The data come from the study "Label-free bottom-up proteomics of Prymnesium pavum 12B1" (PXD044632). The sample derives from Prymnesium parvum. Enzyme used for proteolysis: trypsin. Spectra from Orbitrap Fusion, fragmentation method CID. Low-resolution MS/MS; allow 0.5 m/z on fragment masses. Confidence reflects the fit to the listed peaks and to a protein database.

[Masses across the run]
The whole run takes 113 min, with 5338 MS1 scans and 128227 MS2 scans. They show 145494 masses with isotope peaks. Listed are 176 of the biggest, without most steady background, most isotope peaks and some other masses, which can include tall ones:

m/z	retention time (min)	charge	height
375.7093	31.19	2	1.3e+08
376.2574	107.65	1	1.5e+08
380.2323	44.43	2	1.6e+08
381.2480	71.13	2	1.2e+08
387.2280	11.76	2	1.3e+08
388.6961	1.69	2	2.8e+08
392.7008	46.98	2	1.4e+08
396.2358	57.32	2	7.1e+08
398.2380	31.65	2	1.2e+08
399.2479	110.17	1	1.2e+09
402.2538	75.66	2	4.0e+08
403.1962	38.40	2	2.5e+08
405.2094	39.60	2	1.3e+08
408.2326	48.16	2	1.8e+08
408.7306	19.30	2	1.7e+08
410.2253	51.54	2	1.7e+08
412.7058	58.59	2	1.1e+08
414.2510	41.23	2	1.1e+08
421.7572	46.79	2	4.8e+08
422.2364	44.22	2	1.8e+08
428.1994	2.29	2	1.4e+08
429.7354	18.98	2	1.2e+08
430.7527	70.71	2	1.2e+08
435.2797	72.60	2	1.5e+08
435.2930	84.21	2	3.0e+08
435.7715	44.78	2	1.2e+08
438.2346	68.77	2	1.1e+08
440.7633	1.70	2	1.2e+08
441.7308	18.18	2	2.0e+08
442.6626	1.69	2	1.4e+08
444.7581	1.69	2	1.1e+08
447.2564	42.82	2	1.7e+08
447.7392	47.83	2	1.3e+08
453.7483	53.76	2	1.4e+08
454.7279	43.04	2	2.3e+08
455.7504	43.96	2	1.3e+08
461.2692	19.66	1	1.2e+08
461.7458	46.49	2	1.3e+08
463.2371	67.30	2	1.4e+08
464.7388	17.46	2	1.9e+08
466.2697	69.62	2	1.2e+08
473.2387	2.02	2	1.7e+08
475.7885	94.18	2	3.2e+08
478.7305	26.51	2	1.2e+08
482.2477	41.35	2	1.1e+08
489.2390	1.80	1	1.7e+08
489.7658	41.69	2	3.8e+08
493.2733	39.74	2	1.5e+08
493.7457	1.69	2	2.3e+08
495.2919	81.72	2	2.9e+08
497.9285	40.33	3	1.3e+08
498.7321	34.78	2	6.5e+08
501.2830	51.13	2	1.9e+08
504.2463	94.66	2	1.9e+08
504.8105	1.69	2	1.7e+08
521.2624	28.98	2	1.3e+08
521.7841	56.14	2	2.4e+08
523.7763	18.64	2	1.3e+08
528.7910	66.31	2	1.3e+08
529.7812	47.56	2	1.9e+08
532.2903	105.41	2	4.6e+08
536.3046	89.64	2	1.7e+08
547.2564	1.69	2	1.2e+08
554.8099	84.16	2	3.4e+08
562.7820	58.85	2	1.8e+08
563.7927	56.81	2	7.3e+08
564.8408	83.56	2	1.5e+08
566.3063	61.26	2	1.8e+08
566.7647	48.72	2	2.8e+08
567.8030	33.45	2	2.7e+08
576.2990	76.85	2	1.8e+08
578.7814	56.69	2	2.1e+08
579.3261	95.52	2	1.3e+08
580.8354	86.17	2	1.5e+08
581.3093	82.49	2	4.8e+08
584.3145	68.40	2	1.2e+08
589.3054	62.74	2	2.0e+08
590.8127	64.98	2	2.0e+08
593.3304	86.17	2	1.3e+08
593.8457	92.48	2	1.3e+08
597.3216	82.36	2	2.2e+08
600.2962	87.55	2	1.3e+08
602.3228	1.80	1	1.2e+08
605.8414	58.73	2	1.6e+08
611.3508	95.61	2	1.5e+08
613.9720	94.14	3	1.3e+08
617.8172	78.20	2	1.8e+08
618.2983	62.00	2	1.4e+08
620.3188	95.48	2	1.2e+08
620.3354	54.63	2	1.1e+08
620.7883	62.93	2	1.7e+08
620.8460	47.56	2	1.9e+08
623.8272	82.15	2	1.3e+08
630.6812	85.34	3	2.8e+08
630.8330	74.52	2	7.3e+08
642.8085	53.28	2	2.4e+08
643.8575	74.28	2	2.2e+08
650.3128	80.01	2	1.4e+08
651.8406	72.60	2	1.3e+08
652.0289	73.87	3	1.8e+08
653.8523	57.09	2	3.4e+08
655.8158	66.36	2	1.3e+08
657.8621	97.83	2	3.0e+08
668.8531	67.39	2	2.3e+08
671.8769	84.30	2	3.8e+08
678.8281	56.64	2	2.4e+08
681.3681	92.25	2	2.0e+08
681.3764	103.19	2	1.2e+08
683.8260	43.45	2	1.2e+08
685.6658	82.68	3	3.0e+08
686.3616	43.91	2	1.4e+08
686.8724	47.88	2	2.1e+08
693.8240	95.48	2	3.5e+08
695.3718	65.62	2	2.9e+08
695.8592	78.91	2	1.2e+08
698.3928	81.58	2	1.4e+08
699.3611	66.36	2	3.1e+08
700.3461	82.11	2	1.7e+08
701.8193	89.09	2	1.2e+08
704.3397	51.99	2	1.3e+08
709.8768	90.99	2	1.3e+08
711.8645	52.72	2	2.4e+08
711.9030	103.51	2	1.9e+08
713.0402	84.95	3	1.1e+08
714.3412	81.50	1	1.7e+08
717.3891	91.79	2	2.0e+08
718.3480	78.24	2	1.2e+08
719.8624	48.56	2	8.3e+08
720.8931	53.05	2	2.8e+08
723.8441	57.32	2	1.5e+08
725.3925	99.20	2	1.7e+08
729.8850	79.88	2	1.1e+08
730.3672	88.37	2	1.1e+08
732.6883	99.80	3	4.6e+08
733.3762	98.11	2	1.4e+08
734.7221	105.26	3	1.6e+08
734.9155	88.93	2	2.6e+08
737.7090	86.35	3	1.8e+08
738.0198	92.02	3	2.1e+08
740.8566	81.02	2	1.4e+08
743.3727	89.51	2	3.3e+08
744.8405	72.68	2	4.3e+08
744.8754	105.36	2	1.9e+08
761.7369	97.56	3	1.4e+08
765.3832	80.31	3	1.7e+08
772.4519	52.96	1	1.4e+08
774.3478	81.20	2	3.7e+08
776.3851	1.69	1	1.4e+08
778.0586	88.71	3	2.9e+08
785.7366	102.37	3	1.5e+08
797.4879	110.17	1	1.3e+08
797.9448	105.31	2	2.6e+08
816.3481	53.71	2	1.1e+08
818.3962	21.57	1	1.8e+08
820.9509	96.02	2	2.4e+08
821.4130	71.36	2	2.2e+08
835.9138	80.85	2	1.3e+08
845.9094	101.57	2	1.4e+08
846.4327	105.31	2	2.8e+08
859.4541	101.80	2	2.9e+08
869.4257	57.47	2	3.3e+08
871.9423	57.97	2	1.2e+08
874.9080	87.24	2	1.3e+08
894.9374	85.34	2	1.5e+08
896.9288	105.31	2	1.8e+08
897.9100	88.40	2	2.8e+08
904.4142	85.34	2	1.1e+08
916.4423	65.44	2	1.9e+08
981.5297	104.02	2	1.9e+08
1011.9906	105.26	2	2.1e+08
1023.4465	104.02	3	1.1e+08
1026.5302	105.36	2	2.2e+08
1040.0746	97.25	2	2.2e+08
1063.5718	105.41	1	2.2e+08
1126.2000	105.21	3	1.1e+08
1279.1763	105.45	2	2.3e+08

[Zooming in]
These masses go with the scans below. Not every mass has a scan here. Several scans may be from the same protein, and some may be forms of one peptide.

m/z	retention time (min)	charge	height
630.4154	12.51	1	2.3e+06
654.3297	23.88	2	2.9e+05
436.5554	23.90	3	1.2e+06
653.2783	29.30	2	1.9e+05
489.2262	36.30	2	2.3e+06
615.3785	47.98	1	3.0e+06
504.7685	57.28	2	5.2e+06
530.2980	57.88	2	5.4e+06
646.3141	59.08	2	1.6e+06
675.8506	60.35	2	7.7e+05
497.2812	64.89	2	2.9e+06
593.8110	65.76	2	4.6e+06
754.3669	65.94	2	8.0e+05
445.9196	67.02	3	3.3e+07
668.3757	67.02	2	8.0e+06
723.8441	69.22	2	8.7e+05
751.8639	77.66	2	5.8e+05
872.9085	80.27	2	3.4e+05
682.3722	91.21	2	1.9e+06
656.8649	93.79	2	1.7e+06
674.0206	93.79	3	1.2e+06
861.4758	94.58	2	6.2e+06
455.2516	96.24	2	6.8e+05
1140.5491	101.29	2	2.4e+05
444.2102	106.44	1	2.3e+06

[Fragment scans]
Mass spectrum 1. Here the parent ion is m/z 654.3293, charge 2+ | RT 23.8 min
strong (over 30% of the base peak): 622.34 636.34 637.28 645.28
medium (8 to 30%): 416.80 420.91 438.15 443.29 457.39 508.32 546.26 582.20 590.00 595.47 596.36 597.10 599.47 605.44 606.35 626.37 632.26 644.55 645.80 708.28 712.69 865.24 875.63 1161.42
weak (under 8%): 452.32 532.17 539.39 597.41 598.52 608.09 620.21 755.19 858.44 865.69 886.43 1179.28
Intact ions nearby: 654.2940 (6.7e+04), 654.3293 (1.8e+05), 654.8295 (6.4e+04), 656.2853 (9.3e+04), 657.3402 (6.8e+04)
Peak labels: {"y4": 443.29, "y10^2": 590.00, "b5": 596.36, "y5": 599.47, "parent-H2O^2": 645.28, "y6": 712.69, "y7-NH3": 858.44, "b7": 865.69, "y7": 875.63}
Assignment: ESSEYLRPAQK
Probability: 0.99
Also possible: -

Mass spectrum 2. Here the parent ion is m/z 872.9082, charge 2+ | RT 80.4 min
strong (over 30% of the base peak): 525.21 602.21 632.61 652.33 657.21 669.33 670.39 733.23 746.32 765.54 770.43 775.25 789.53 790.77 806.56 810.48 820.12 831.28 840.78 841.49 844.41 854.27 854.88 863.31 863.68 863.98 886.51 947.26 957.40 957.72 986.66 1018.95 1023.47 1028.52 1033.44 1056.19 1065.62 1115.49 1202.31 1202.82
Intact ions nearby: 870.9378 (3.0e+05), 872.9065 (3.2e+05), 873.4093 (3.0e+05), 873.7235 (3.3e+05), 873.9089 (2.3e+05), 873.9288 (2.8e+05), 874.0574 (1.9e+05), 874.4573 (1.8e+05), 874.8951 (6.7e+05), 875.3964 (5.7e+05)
Peak labels: {"b5-H2O": 525.21, "parent-H2O^2": 863.68, "y7": 886.51, "y8": 957.40, "y9": 1028.52, "y10": 1115.49, "y11": 1202.82}
Assignment: MPNSISSAAYQVEYGK
Probability: 0.90
Also possible: -

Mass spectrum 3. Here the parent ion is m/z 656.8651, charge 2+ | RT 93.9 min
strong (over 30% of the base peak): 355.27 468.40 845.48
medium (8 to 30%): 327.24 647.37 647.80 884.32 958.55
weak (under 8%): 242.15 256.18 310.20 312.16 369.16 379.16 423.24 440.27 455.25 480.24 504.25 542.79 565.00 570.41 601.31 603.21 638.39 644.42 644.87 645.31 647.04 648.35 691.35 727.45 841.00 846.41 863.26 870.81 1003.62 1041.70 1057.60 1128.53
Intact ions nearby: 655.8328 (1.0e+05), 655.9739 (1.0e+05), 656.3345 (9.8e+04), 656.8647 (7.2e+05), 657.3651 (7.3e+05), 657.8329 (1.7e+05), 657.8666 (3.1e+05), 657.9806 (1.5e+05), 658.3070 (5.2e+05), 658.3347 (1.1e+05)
Peak labels: {"b3": 256.18, "y2": 310.20, "a4": 327.24, "b4": 355.27, "y6^2": 423.24, "b5": 468.40, "y9^2": 565.00, "y4": 601.31, "parent-H2O^2": 647.80, "y6": 845.48, "y6+i": 846.41, "y7": 958.55, "b9": 1003.62, "y8": 1057.60, "y9": 1128.53}
Assignment: IAAVIPFYQYK
Probability: 0.99
Also possible: -

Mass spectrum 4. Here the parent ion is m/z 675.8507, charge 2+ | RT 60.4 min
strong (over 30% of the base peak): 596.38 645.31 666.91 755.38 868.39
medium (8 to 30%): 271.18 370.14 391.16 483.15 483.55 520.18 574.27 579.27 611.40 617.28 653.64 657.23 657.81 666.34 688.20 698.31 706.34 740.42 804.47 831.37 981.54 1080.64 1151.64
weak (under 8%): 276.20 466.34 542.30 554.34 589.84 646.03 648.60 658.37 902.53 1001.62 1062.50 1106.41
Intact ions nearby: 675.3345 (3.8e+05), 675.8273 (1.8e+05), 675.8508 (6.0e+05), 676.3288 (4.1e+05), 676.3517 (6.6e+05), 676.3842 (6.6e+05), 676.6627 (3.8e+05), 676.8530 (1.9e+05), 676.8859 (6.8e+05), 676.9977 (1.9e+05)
Peak labels: {"b3": 271.18, "y2": 276.20, "b4": 370.14, "y3": 391.16, "b5-NH3": 466.34, "y4": 554.34, "b6": 596.38, "y5": 611.40, "parent-H2O^2": 666.91, "y6": 698.31, "b8": 740.42, "y7": 755.38, "y8": 868.39, "y9": 981.54, "y10-H2O": 1062.50, "y10": 1080.64, "y11": 1151.64}
Assignment: AQAVLIGSGYDTR
Probability: 0.99
Also possible: -

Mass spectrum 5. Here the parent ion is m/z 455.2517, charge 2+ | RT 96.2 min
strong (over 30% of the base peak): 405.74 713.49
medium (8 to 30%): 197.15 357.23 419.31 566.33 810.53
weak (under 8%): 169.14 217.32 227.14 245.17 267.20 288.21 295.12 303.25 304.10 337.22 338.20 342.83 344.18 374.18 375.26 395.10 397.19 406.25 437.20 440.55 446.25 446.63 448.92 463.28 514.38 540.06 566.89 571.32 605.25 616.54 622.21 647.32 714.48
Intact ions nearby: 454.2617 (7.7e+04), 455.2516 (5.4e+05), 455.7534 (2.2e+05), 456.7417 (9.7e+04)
Peak labels: {"a2": 169.14, "b2": 197.15, "y2": 288.21, "b3": 344.18, "y5^2": 357.23, "y6^2": 405.74, "y3": 419.31, "y4": 566.33, "y5": 713.49, "y5+i": 714.48, "y6": 810.53}
Assignment: VPFFMLR
Probability: 0.99
Also possible: -

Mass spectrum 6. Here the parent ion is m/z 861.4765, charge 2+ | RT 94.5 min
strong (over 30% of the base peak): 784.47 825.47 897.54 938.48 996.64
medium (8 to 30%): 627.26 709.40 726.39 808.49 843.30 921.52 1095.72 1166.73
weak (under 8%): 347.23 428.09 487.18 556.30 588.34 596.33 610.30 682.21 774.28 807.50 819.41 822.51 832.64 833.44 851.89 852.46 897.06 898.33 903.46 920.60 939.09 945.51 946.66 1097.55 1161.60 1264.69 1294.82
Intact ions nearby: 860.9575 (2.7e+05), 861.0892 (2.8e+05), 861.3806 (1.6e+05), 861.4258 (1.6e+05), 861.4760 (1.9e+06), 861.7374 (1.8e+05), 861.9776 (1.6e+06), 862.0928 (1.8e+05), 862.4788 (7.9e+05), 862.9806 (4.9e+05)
Peak labels: {"y3": 347.23, "b5": 556.30, "y5": 588.34, "b6-NH3": 610.30, "b6": 627.26, "b7-NH3": 709.40, "b7": 726.39, "y7": 784.47, "b8-H2O": 807.50, "b8-NH3": 808.49, "b8": 825.47, "parent-H2O^2": 852.46, "y8": 897.54, "b9-H2O": 920.60, "b9-NH3": 921.52, "b9": 938.48, "y9": 996.64, "y10": 1095.72, "y11": 1166.73, "y12": 1294.82}
Assignment: NLEAQAVVLPVQLGDR
Probability: 0.99
Also possible: -

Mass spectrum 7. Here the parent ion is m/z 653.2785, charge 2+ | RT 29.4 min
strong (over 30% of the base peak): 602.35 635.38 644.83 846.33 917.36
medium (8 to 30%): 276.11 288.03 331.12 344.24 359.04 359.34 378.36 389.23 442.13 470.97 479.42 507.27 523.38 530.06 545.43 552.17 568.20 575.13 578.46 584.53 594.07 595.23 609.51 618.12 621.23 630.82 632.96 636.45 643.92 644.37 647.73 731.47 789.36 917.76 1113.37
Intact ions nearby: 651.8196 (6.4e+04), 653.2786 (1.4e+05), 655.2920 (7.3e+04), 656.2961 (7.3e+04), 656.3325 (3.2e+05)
Peak labels: {"y2": 288.03, "y3": 359.04, "b4": 389.23, "b5-H2O": 442.13, "y5": 545.43, "b6": 575.13, "y6": 602.35, "parent-H2O^2": 644.37, "y7": 731.47, "y8": 846.33, "y9": 917.36, "b12-H2O": 1113.37}
Assignment: SDGEADEGGEALR
Probability: 0.99
Also possible: -

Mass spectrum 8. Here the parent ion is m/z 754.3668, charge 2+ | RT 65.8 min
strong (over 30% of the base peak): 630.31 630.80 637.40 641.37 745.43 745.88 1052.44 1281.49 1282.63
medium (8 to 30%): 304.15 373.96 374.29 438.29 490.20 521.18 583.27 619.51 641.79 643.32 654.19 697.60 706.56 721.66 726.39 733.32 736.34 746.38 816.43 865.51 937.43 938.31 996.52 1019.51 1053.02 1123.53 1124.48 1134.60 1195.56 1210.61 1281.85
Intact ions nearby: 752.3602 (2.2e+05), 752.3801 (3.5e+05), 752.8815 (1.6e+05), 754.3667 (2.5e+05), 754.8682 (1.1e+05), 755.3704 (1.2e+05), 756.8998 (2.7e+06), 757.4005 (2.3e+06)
Peak labels: {"y2": 304.15, "b5-H2O": 438.29, "y4": 490.20, "y5": 637.40, "y12^2": 641.37, "parent-H2O^2": 745.43, "y8": 937.43, "y8+i": 938.31, "y9": 1052.44, "y10": 1123.53, "y10+i": 1124.48, "y11": 1210.61, "y12": 1281.49}
Assignment: IIASADGQDFSVER
Probability: 0.99
Also possible: -

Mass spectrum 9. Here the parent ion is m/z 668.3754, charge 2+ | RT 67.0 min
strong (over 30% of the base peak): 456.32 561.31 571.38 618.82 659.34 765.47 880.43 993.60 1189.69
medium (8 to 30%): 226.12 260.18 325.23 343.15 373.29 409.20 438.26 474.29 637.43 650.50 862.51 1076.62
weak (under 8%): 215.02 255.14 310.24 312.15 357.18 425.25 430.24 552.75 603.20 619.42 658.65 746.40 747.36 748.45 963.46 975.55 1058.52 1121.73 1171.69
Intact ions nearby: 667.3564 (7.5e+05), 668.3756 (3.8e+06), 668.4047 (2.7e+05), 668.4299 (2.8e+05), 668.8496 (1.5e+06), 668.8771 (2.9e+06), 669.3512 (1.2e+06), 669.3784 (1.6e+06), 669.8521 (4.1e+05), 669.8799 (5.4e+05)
Peak labels: {"b2": 215.02, "y2": 260.18, "y5-H2O^2": 310.24, "b3-H2O": 325.23, "b3": 343.15, "y3": 373.29, "b4-H2O": 438.26, "b4": 456.32, "y4": 474.29, "y9^2": 561.31, "b5": 571.38, "y10^2": 618.82, "y5-H2O": 619.42, "y5": 637.43, "parent-H2O^2": 659.34, "y6-H2O": 747.36, "y6": 765.47, "b7": 862.51, "y7": 880.43, "b8": 963.46, "y8-H2O": 975.55, "y8": 993.60, "b9-H2O": 1058.52, "b9": 1076.62, "y9": 1121.73, "b10-H2O": 1171.69, "b10": 1189.69}
Assignment: VDKLDQYTILK
Probability: 0.99
Also possible: -

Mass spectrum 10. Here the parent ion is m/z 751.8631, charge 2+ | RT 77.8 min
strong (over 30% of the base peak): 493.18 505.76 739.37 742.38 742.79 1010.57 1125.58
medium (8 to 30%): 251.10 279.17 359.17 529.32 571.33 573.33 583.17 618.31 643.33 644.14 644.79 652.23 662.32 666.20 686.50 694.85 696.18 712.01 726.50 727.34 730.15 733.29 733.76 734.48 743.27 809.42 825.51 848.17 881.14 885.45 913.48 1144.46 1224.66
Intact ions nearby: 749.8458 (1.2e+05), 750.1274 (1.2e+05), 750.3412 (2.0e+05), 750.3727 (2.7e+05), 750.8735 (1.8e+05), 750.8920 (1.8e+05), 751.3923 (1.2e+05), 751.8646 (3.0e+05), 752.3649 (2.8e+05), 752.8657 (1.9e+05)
Peak labels: {"a2": 251.10, "b2": 279.17, "y3": 359.17, "b4": 493.18, "y10^2": 505.76, "y5": 529.32, "y13^2": 686.50, "parent-H2O^2": 742.38, "y9": 913.48, "y10": 1010.57, "y11": 1125.58, "b11": 1144.46, "y12": 1224.66}
Assignment: MFVDPPAESGLPSR
Probability: 0.99
Also possible: -

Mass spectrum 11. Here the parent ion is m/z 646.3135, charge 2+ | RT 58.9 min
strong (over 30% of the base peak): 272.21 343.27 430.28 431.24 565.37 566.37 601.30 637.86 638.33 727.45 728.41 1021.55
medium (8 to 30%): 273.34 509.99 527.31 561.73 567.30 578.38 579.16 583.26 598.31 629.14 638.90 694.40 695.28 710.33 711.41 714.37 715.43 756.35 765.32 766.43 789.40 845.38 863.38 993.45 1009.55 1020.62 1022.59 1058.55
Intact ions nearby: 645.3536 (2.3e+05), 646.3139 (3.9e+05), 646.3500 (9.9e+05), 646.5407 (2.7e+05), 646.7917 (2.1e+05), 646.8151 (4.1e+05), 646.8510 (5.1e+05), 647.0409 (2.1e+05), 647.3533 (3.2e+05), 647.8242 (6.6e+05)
Peak labels: {"y3": 343.27, "y4": 430.28, "b5": 578.38, "y6-NH3": 583.26, "y7": 714.37, "b8-NH3": 845.38}
Assignment: YADDLNGISPAR
Probability: 0.90
Also possible: -

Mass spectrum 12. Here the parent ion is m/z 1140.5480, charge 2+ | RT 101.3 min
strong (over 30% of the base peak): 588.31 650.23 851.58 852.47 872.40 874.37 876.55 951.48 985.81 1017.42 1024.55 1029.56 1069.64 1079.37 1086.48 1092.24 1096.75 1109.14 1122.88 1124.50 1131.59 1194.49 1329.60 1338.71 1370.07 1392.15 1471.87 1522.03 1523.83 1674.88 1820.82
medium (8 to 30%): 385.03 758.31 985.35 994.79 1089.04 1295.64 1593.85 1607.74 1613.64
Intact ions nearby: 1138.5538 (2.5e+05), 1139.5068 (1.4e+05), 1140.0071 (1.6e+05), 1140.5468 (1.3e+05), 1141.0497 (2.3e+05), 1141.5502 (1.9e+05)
Peak labels: {"y5": 588.31, "y7": 758.31, "y8": 872.40, "b8": 951.48, "y9": 985.35, "y10": 1086.48, "parent-H2O^2": 1131.59, "b10": 1194.49, "b11": 1295.64, "y12": 1329.60, "b16": 1820.82}
Assignment: ESSEYLELDQTLNGLQTSPR
Probability: 0.90
Also possible: -

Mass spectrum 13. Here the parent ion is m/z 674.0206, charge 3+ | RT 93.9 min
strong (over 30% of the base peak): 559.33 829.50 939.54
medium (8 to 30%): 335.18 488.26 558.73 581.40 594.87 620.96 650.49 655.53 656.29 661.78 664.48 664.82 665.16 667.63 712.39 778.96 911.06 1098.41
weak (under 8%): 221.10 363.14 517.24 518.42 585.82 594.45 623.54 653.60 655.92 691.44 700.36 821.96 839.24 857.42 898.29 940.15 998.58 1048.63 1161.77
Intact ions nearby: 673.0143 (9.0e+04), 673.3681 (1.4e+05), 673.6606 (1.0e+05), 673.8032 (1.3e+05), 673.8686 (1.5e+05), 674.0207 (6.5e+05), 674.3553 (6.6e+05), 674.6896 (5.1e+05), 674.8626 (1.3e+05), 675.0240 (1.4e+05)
Peak labels: {"b4": 363.14, "y5": 558.73, "b12-H2O^2": 594.45, "b7": 650.49, "b13^2": 667.63, "y14^2": 778.96, "y15^2": 829.50, "y16^2": 911.06, "y17^2": 939.54}
Assignment: AAGYTDAELAELKENLLAK
Probability: 0.90
Also possible: -

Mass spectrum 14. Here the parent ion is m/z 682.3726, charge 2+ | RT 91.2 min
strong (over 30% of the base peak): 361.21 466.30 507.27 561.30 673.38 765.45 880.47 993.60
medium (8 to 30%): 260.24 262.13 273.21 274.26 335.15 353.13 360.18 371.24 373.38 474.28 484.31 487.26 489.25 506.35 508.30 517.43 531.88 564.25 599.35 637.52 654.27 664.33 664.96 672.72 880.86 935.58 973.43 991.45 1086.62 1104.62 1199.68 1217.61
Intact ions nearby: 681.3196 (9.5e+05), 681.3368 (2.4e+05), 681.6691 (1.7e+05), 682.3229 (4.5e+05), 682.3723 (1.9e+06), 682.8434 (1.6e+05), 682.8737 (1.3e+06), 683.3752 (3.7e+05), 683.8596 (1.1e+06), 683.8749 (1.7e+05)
Compared with scan 9, the neutral mass is about 27.99 Da heavier. The peaks in common include scan 9's y2, y3, y4, y5, y6, y7, y8 and y9^2. Shifted by that mass: that scan's b3 to 371.24, b4 to 484.31, b5 to 599.35, b8 to 991.45, b9 to 1104.62.
Peak labels: {"y2": 260.24, "b3-H2O": 353.13, "b3": 371.24, "y3": 373.38, "b4-H2O": 466.30, "y4": 474.28, "b4": 484.31, "y9^2": 561.30, "b5": 599.35, "y5": 637.52, "parent-H2O^2": 673.38, "y6": 765.45, "y7": 880.47, "b8-H2O": 973.43, "b8": 991.45, "y8": 993.60, "b9-H2O": 1086.62, "b9": 1104.62, "b10-H2O": 1199.68, "b10": 1217.61}
Assignment: [+27.9949]-VDKLDQYTILK
Probability: 0.85
Also possible: -

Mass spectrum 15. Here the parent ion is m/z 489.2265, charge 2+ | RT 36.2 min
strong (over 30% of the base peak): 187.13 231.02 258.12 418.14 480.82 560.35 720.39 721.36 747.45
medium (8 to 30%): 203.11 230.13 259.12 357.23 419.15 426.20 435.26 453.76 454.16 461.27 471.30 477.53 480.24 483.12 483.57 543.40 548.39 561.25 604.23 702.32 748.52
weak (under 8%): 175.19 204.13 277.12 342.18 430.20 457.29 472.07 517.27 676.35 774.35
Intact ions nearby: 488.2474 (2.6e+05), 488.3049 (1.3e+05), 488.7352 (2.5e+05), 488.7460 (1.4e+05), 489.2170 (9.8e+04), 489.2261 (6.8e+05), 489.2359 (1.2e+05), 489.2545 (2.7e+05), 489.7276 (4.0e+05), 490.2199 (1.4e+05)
Peak labels: {"y2-NH3": 187.13, "y2": 204.13, "a2": 230.13, "y4^2": 231.02, "b2": 258.12, "b3": 418.14, "b3+i": 419.15, "y7^2": 453.76, "y4": 461.27, "parent-H2O^2": 480.24, "b4": 517.27, "y5": 560.35, "y5+i": 561.25, "y6-H2O": 702.32, "y6": 720.39, "y6+i": 721.36, "b6": 774.35}
Assignment: AWC[+57.0215]VEQGK
Probability: 0.99
Also possible: -

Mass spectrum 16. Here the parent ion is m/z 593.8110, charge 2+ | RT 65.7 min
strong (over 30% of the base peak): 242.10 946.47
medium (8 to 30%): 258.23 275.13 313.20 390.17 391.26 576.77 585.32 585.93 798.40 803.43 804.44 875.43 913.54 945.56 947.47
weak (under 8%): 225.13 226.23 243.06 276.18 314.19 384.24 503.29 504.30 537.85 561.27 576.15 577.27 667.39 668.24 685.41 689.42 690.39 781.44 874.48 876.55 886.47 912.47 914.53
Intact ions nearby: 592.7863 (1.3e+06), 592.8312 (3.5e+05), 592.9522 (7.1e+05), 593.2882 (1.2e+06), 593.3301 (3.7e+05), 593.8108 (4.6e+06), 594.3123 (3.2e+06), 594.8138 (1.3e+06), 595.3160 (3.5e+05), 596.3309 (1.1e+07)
Peak labels: {"b2-NH3": 225.13, "b2": 242.10, "y2-NH3": 258.23, "y2": 275.13, "b3": 313.20, "b4": 384.24, "y3": 390.17, "y4": 503.29, "b6-NH3": 667.39, "y5": 689.42, "y6": 803.43, "y7": 874.48, "b8": 912.47, "y8": 945.56}
Assignment: LQAANWIDQK
Probability: 0.99
Also possible: -

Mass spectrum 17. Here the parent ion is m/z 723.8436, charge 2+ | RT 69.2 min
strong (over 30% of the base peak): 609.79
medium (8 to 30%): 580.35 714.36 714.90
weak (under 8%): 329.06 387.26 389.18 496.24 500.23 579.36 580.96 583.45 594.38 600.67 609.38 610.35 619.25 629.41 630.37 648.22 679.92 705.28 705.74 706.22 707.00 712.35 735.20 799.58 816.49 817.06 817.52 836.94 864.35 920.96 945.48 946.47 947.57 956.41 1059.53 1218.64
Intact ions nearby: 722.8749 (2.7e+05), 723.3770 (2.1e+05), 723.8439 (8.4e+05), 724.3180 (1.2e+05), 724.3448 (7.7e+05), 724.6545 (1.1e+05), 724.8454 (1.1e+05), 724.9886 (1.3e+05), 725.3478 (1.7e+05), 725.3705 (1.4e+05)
Peak labels: {"y4-NH3": 500.23, "y11^2": 609.79, "b7": 712.35, "parent-H2O^2": 714.90, "b10": 1059.53, "y11": 1218.64}
Assignment: VEPGSLESMENVR
Probability: 0.90
Also possible: -

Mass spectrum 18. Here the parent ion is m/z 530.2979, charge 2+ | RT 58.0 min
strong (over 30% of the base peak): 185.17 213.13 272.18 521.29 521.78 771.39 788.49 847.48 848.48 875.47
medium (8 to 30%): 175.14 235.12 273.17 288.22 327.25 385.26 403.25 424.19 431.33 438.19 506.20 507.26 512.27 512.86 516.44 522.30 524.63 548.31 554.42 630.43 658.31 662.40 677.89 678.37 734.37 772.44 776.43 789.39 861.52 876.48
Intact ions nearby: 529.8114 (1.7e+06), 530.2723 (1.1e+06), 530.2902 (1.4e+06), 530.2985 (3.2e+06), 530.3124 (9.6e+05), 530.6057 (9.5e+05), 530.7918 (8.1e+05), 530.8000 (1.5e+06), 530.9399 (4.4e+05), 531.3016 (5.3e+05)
Peak labels: {"y1": 175.14, "a2": 185.17, "b2": 213.13, "y2": 272.18, "y3": 385.26, "y7^2": 424.19, "b5": 512.27, "parent-H2O^2": 521.29, "y4": 548.31, "b6-NH3": 658.31, "y5": 662.40, "b7-NH3": 771.39, "y6": 776.43, "b7": 788.49, "b7+i": 789.39, "y7": 847.48, "y7+i": 848.48}
Assignment: VLANNYIPR
Probability: 0.99
Also possible: -

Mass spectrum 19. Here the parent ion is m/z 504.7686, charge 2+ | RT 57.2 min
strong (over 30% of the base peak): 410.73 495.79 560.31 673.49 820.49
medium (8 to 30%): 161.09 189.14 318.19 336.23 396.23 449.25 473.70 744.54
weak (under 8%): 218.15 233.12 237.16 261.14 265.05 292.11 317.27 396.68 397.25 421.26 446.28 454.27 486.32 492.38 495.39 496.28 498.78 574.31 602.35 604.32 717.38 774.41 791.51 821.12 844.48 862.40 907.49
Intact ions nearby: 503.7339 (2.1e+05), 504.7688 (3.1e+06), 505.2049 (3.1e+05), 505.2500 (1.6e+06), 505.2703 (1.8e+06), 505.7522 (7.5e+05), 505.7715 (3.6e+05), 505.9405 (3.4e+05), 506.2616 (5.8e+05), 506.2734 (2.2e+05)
Peak labels: {"a2": 161.09, "b2": 189.14, "y2": 218.15, "y3": 317.27, "b3-H2O": 318.19, "b3": 336.23, "y7^2": 410.73, "a4": 421.26, "y4": 446.28, "b4": 449.25, "y8^2": 454.27, "parent-H2O^2": 495.79, "y5": 560.31, "y6": 673.49, "b7-NH3": 774.41, "b7": 791.51, "y7": 820.49, "b8-H2O": 844.48, "b8": 862.40, "y8": 907.49}
Assignment: TSFINEVAK
Probability: 0.99
Also possible: -

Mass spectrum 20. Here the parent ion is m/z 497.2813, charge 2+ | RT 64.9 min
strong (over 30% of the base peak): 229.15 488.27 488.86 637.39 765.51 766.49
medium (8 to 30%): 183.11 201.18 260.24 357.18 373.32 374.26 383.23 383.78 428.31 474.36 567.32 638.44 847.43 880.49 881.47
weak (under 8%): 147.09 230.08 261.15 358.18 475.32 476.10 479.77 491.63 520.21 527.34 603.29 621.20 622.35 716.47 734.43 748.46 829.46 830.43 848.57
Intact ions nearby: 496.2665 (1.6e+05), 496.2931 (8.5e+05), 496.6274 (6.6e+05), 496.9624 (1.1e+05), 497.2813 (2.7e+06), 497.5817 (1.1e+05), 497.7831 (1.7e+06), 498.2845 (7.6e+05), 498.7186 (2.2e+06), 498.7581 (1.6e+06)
Against scan 9, the neutral mass is about 342.19 Da lighter. The peaks in common include that scan's y2, y3, y4, y5, y6 and y7. Moved by the same mass: scan 9's b5 to 229.15 (b2 here), b7 to 520.21 (b4 here), b8 to 621.20 (b5 here), b9 to 734.43 (b6 here), b10 to 847.43 (b7 here).
Peak labels: {"y1": 147.09, "a2": 201.18, "b2": 229.15, "y2": 260.24, "b3": 357.18, "b3+i": 358.18, "y3": 373.32, "y6^2": 383.23, "y4": 474.36, "y4+i": 475.32, "parent-H2O^2": 488.27, "b4": 520.21, "b5-H2O": 603.29, "b5": 621.20, "y5": 637.39, "y5+i": 638.44, "b6-H2O": 716.47, "b6": 734.43, "y6-NH3": 748.46, "y6": 765.51, "y6+i": 766.49, "b7-H2O": 829.46, "b7": 847.43, "b7+i": 848.57, "y7": 880.49, "y7+i": 881.47}
Assignment: LDQYTILK
Probability: 0.99
Also possible: -

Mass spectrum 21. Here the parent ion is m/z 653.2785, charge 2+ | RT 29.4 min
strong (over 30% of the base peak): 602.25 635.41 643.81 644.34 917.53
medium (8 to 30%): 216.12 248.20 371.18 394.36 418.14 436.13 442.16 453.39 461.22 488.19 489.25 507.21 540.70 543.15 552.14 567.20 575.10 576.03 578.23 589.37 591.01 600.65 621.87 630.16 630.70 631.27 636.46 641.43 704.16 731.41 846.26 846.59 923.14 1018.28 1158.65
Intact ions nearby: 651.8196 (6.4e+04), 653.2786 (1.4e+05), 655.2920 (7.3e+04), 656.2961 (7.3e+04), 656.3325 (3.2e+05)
Same precursor as scan 7 and at about the same time. Shared peaks include that scan's b6, y6, y7, y8 and y9.
Peak labels: {"b4-H2O": 371.18, "b5-H2O": 442.16, "y4": 488.19, "y11^2": 552.14, "b6": 575.10, "y6": 602.25, "parent-H2O^2": 644.34, "b7": 704.16, "y7": 731.41, "y8": 846.26, "y9": 917.53, "b11": 1018.28}
Assignment: SDGEADEGGEALR
Probability: 0.99
Also possible: -

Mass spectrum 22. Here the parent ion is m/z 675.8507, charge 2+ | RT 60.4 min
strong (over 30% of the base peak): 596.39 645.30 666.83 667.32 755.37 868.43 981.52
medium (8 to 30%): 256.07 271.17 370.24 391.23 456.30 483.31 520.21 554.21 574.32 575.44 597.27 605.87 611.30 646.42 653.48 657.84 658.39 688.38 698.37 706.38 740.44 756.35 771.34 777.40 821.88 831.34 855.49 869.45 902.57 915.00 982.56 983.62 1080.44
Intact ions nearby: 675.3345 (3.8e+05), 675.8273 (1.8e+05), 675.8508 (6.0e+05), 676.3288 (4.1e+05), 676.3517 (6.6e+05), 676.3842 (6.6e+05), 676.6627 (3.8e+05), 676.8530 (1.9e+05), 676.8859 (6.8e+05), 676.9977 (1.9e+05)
Same precursor as scan 4 and at about the same time. Shared peaks include that scan's y3, y4, y5, y6, y7, y8, y9 and y10.
Peak labels: {"b3": 271.17, "b4": 370.24, "y3": 391.23, "b5": 483.31, "y4": 554.21, "b6": 596.39, "b6+i": 597.27, "y5": 611.30, "b7": 653.48, "parent-H2O^2": 666.83, "y6": 698.37, "b8": 740.44, "y7": 755.37, "y7+i": 756.35, "y8": 868.43, "y8+i": 869.45, "y9": 981.52, "y9+i": 982.56, "y10": 1080.44}
Assignment: AQAVLIGSGYDTR
Probability: 0.99
Also possible: -

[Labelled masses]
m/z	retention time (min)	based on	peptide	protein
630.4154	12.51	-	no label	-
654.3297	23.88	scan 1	ESSEYLRPAQK	a variant or close relative of Uncharacterized protein (A0AB34JIG0)
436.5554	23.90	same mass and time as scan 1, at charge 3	ESSEYLRPAQK	a variant or close relative of Uncharacterized protein (A0AB34JIG0)
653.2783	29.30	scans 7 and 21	SDGEADEGGEALR	Nuclear pore complex protein (A0AB34J2A9)
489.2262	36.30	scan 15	AWC[+57.0215]VEQGK	Uncharacterized protein (A0AB34JIG0)
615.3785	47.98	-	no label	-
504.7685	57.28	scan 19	TSFINEVAK	Uncharacterized protein (A0AB34JIG0)
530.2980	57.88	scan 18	VLANNYIPR	Uncharacterized protein (A0AB34JIG0)
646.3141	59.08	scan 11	YADDLNGISPAR	a variant or close relative of Uncharacterized protein (A0AB34JIG0)
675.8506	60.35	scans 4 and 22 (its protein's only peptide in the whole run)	AQAVLIGSGYDTR	S-adenosyl-L-methionine-dependent methyltransferase (A0AB34J346) (rests on one peptide)
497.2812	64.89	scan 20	LDQYTILK	Large ribosomal subunit protein uL23 N-terminal domain-containing protein (A0AB34JH39)
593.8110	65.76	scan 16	LQAANWIDQK	Uncharacterized protein (A0AB34JIG0)
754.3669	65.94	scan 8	IIASADGQDFSVER	Intermembrane lipid transfer protein VPS13-like C-terminal domain-containing protein (A0AB34IBE9)
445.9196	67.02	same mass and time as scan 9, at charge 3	VDKLDQYTILK	Large ribosomal subunit protein uL23 N-terminal domain-containing protein (A0AB34JH39)
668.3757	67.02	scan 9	VDKLDQYTILK	Large ribosomal subunit protein uL23 N-terminal domain-containing protein (A0AB34JH39)
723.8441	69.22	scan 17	VEPGSLESMENVR	WW domain-containing protein (A0AB34IRE8)
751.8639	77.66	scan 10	MFVDPPAESGLPSR	adenine phosphoribosyltransferase (A0AB34K9S2)
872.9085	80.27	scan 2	MPNSISSAAYQVEYGK	adenine phosphoribosyltransferase (A0AB34K9S2)
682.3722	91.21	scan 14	[+27.9949]-VDKLDQYTILK	Large ribosomal subunit protein uL23 N-terminal domain-containing protein (A0AB34JH39)
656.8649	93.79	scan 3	IAAVIPFYQYK	adenine phosphoribosyltransferase (A0AB34K9S2)
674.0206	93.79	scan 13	AAGYTDAELAELKENLLAK	WW domain-containing protein (A0AB34IRE8)
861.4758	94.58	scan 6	NLEAQAVVLPVQLGDR	Uncharacterized protein (A0AB34JIG0)
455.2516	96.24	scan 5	VPFFMLR	adenine phosphoribosyltransferase (A0AB34K9S2)
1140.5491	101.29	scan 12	ESSEYLELDQTLNGLQTSPR	Uncharacterized protein (A0AB34JIG0)
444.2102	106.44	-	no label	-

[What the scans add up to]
- Scans 1, 6, 11, 12, 15, 16, 18 and 19: 8 peptides of Uncharacterized protein (AB1Y20_022738, A0AB34JIG0) or of its close relatives.
- Scans 2, 3, 5 and 10: 4 peptides of adenine phosphoribosyltransferase (AB1Y20_000672, A0AB34K9S2). These scans cover residues 16-26, 82-88, 93-108 and 176-189 of its 229 residues.
- Scans 9, 14 and 20: 2 peptides of Large ribosomal subunit protein uL23 N-terminal domain-containing protein (AB1Y20_023736, A0AB34JH39). These scans cover residues 57-67 of its 145 residues.
- Scans 13 and 17: 2 peptides of WW domain-containing protein (AB1Y20_010417, A0AB34IRE8). These scans cover residues 819-837 and 1126-1138 of its 1155 residues.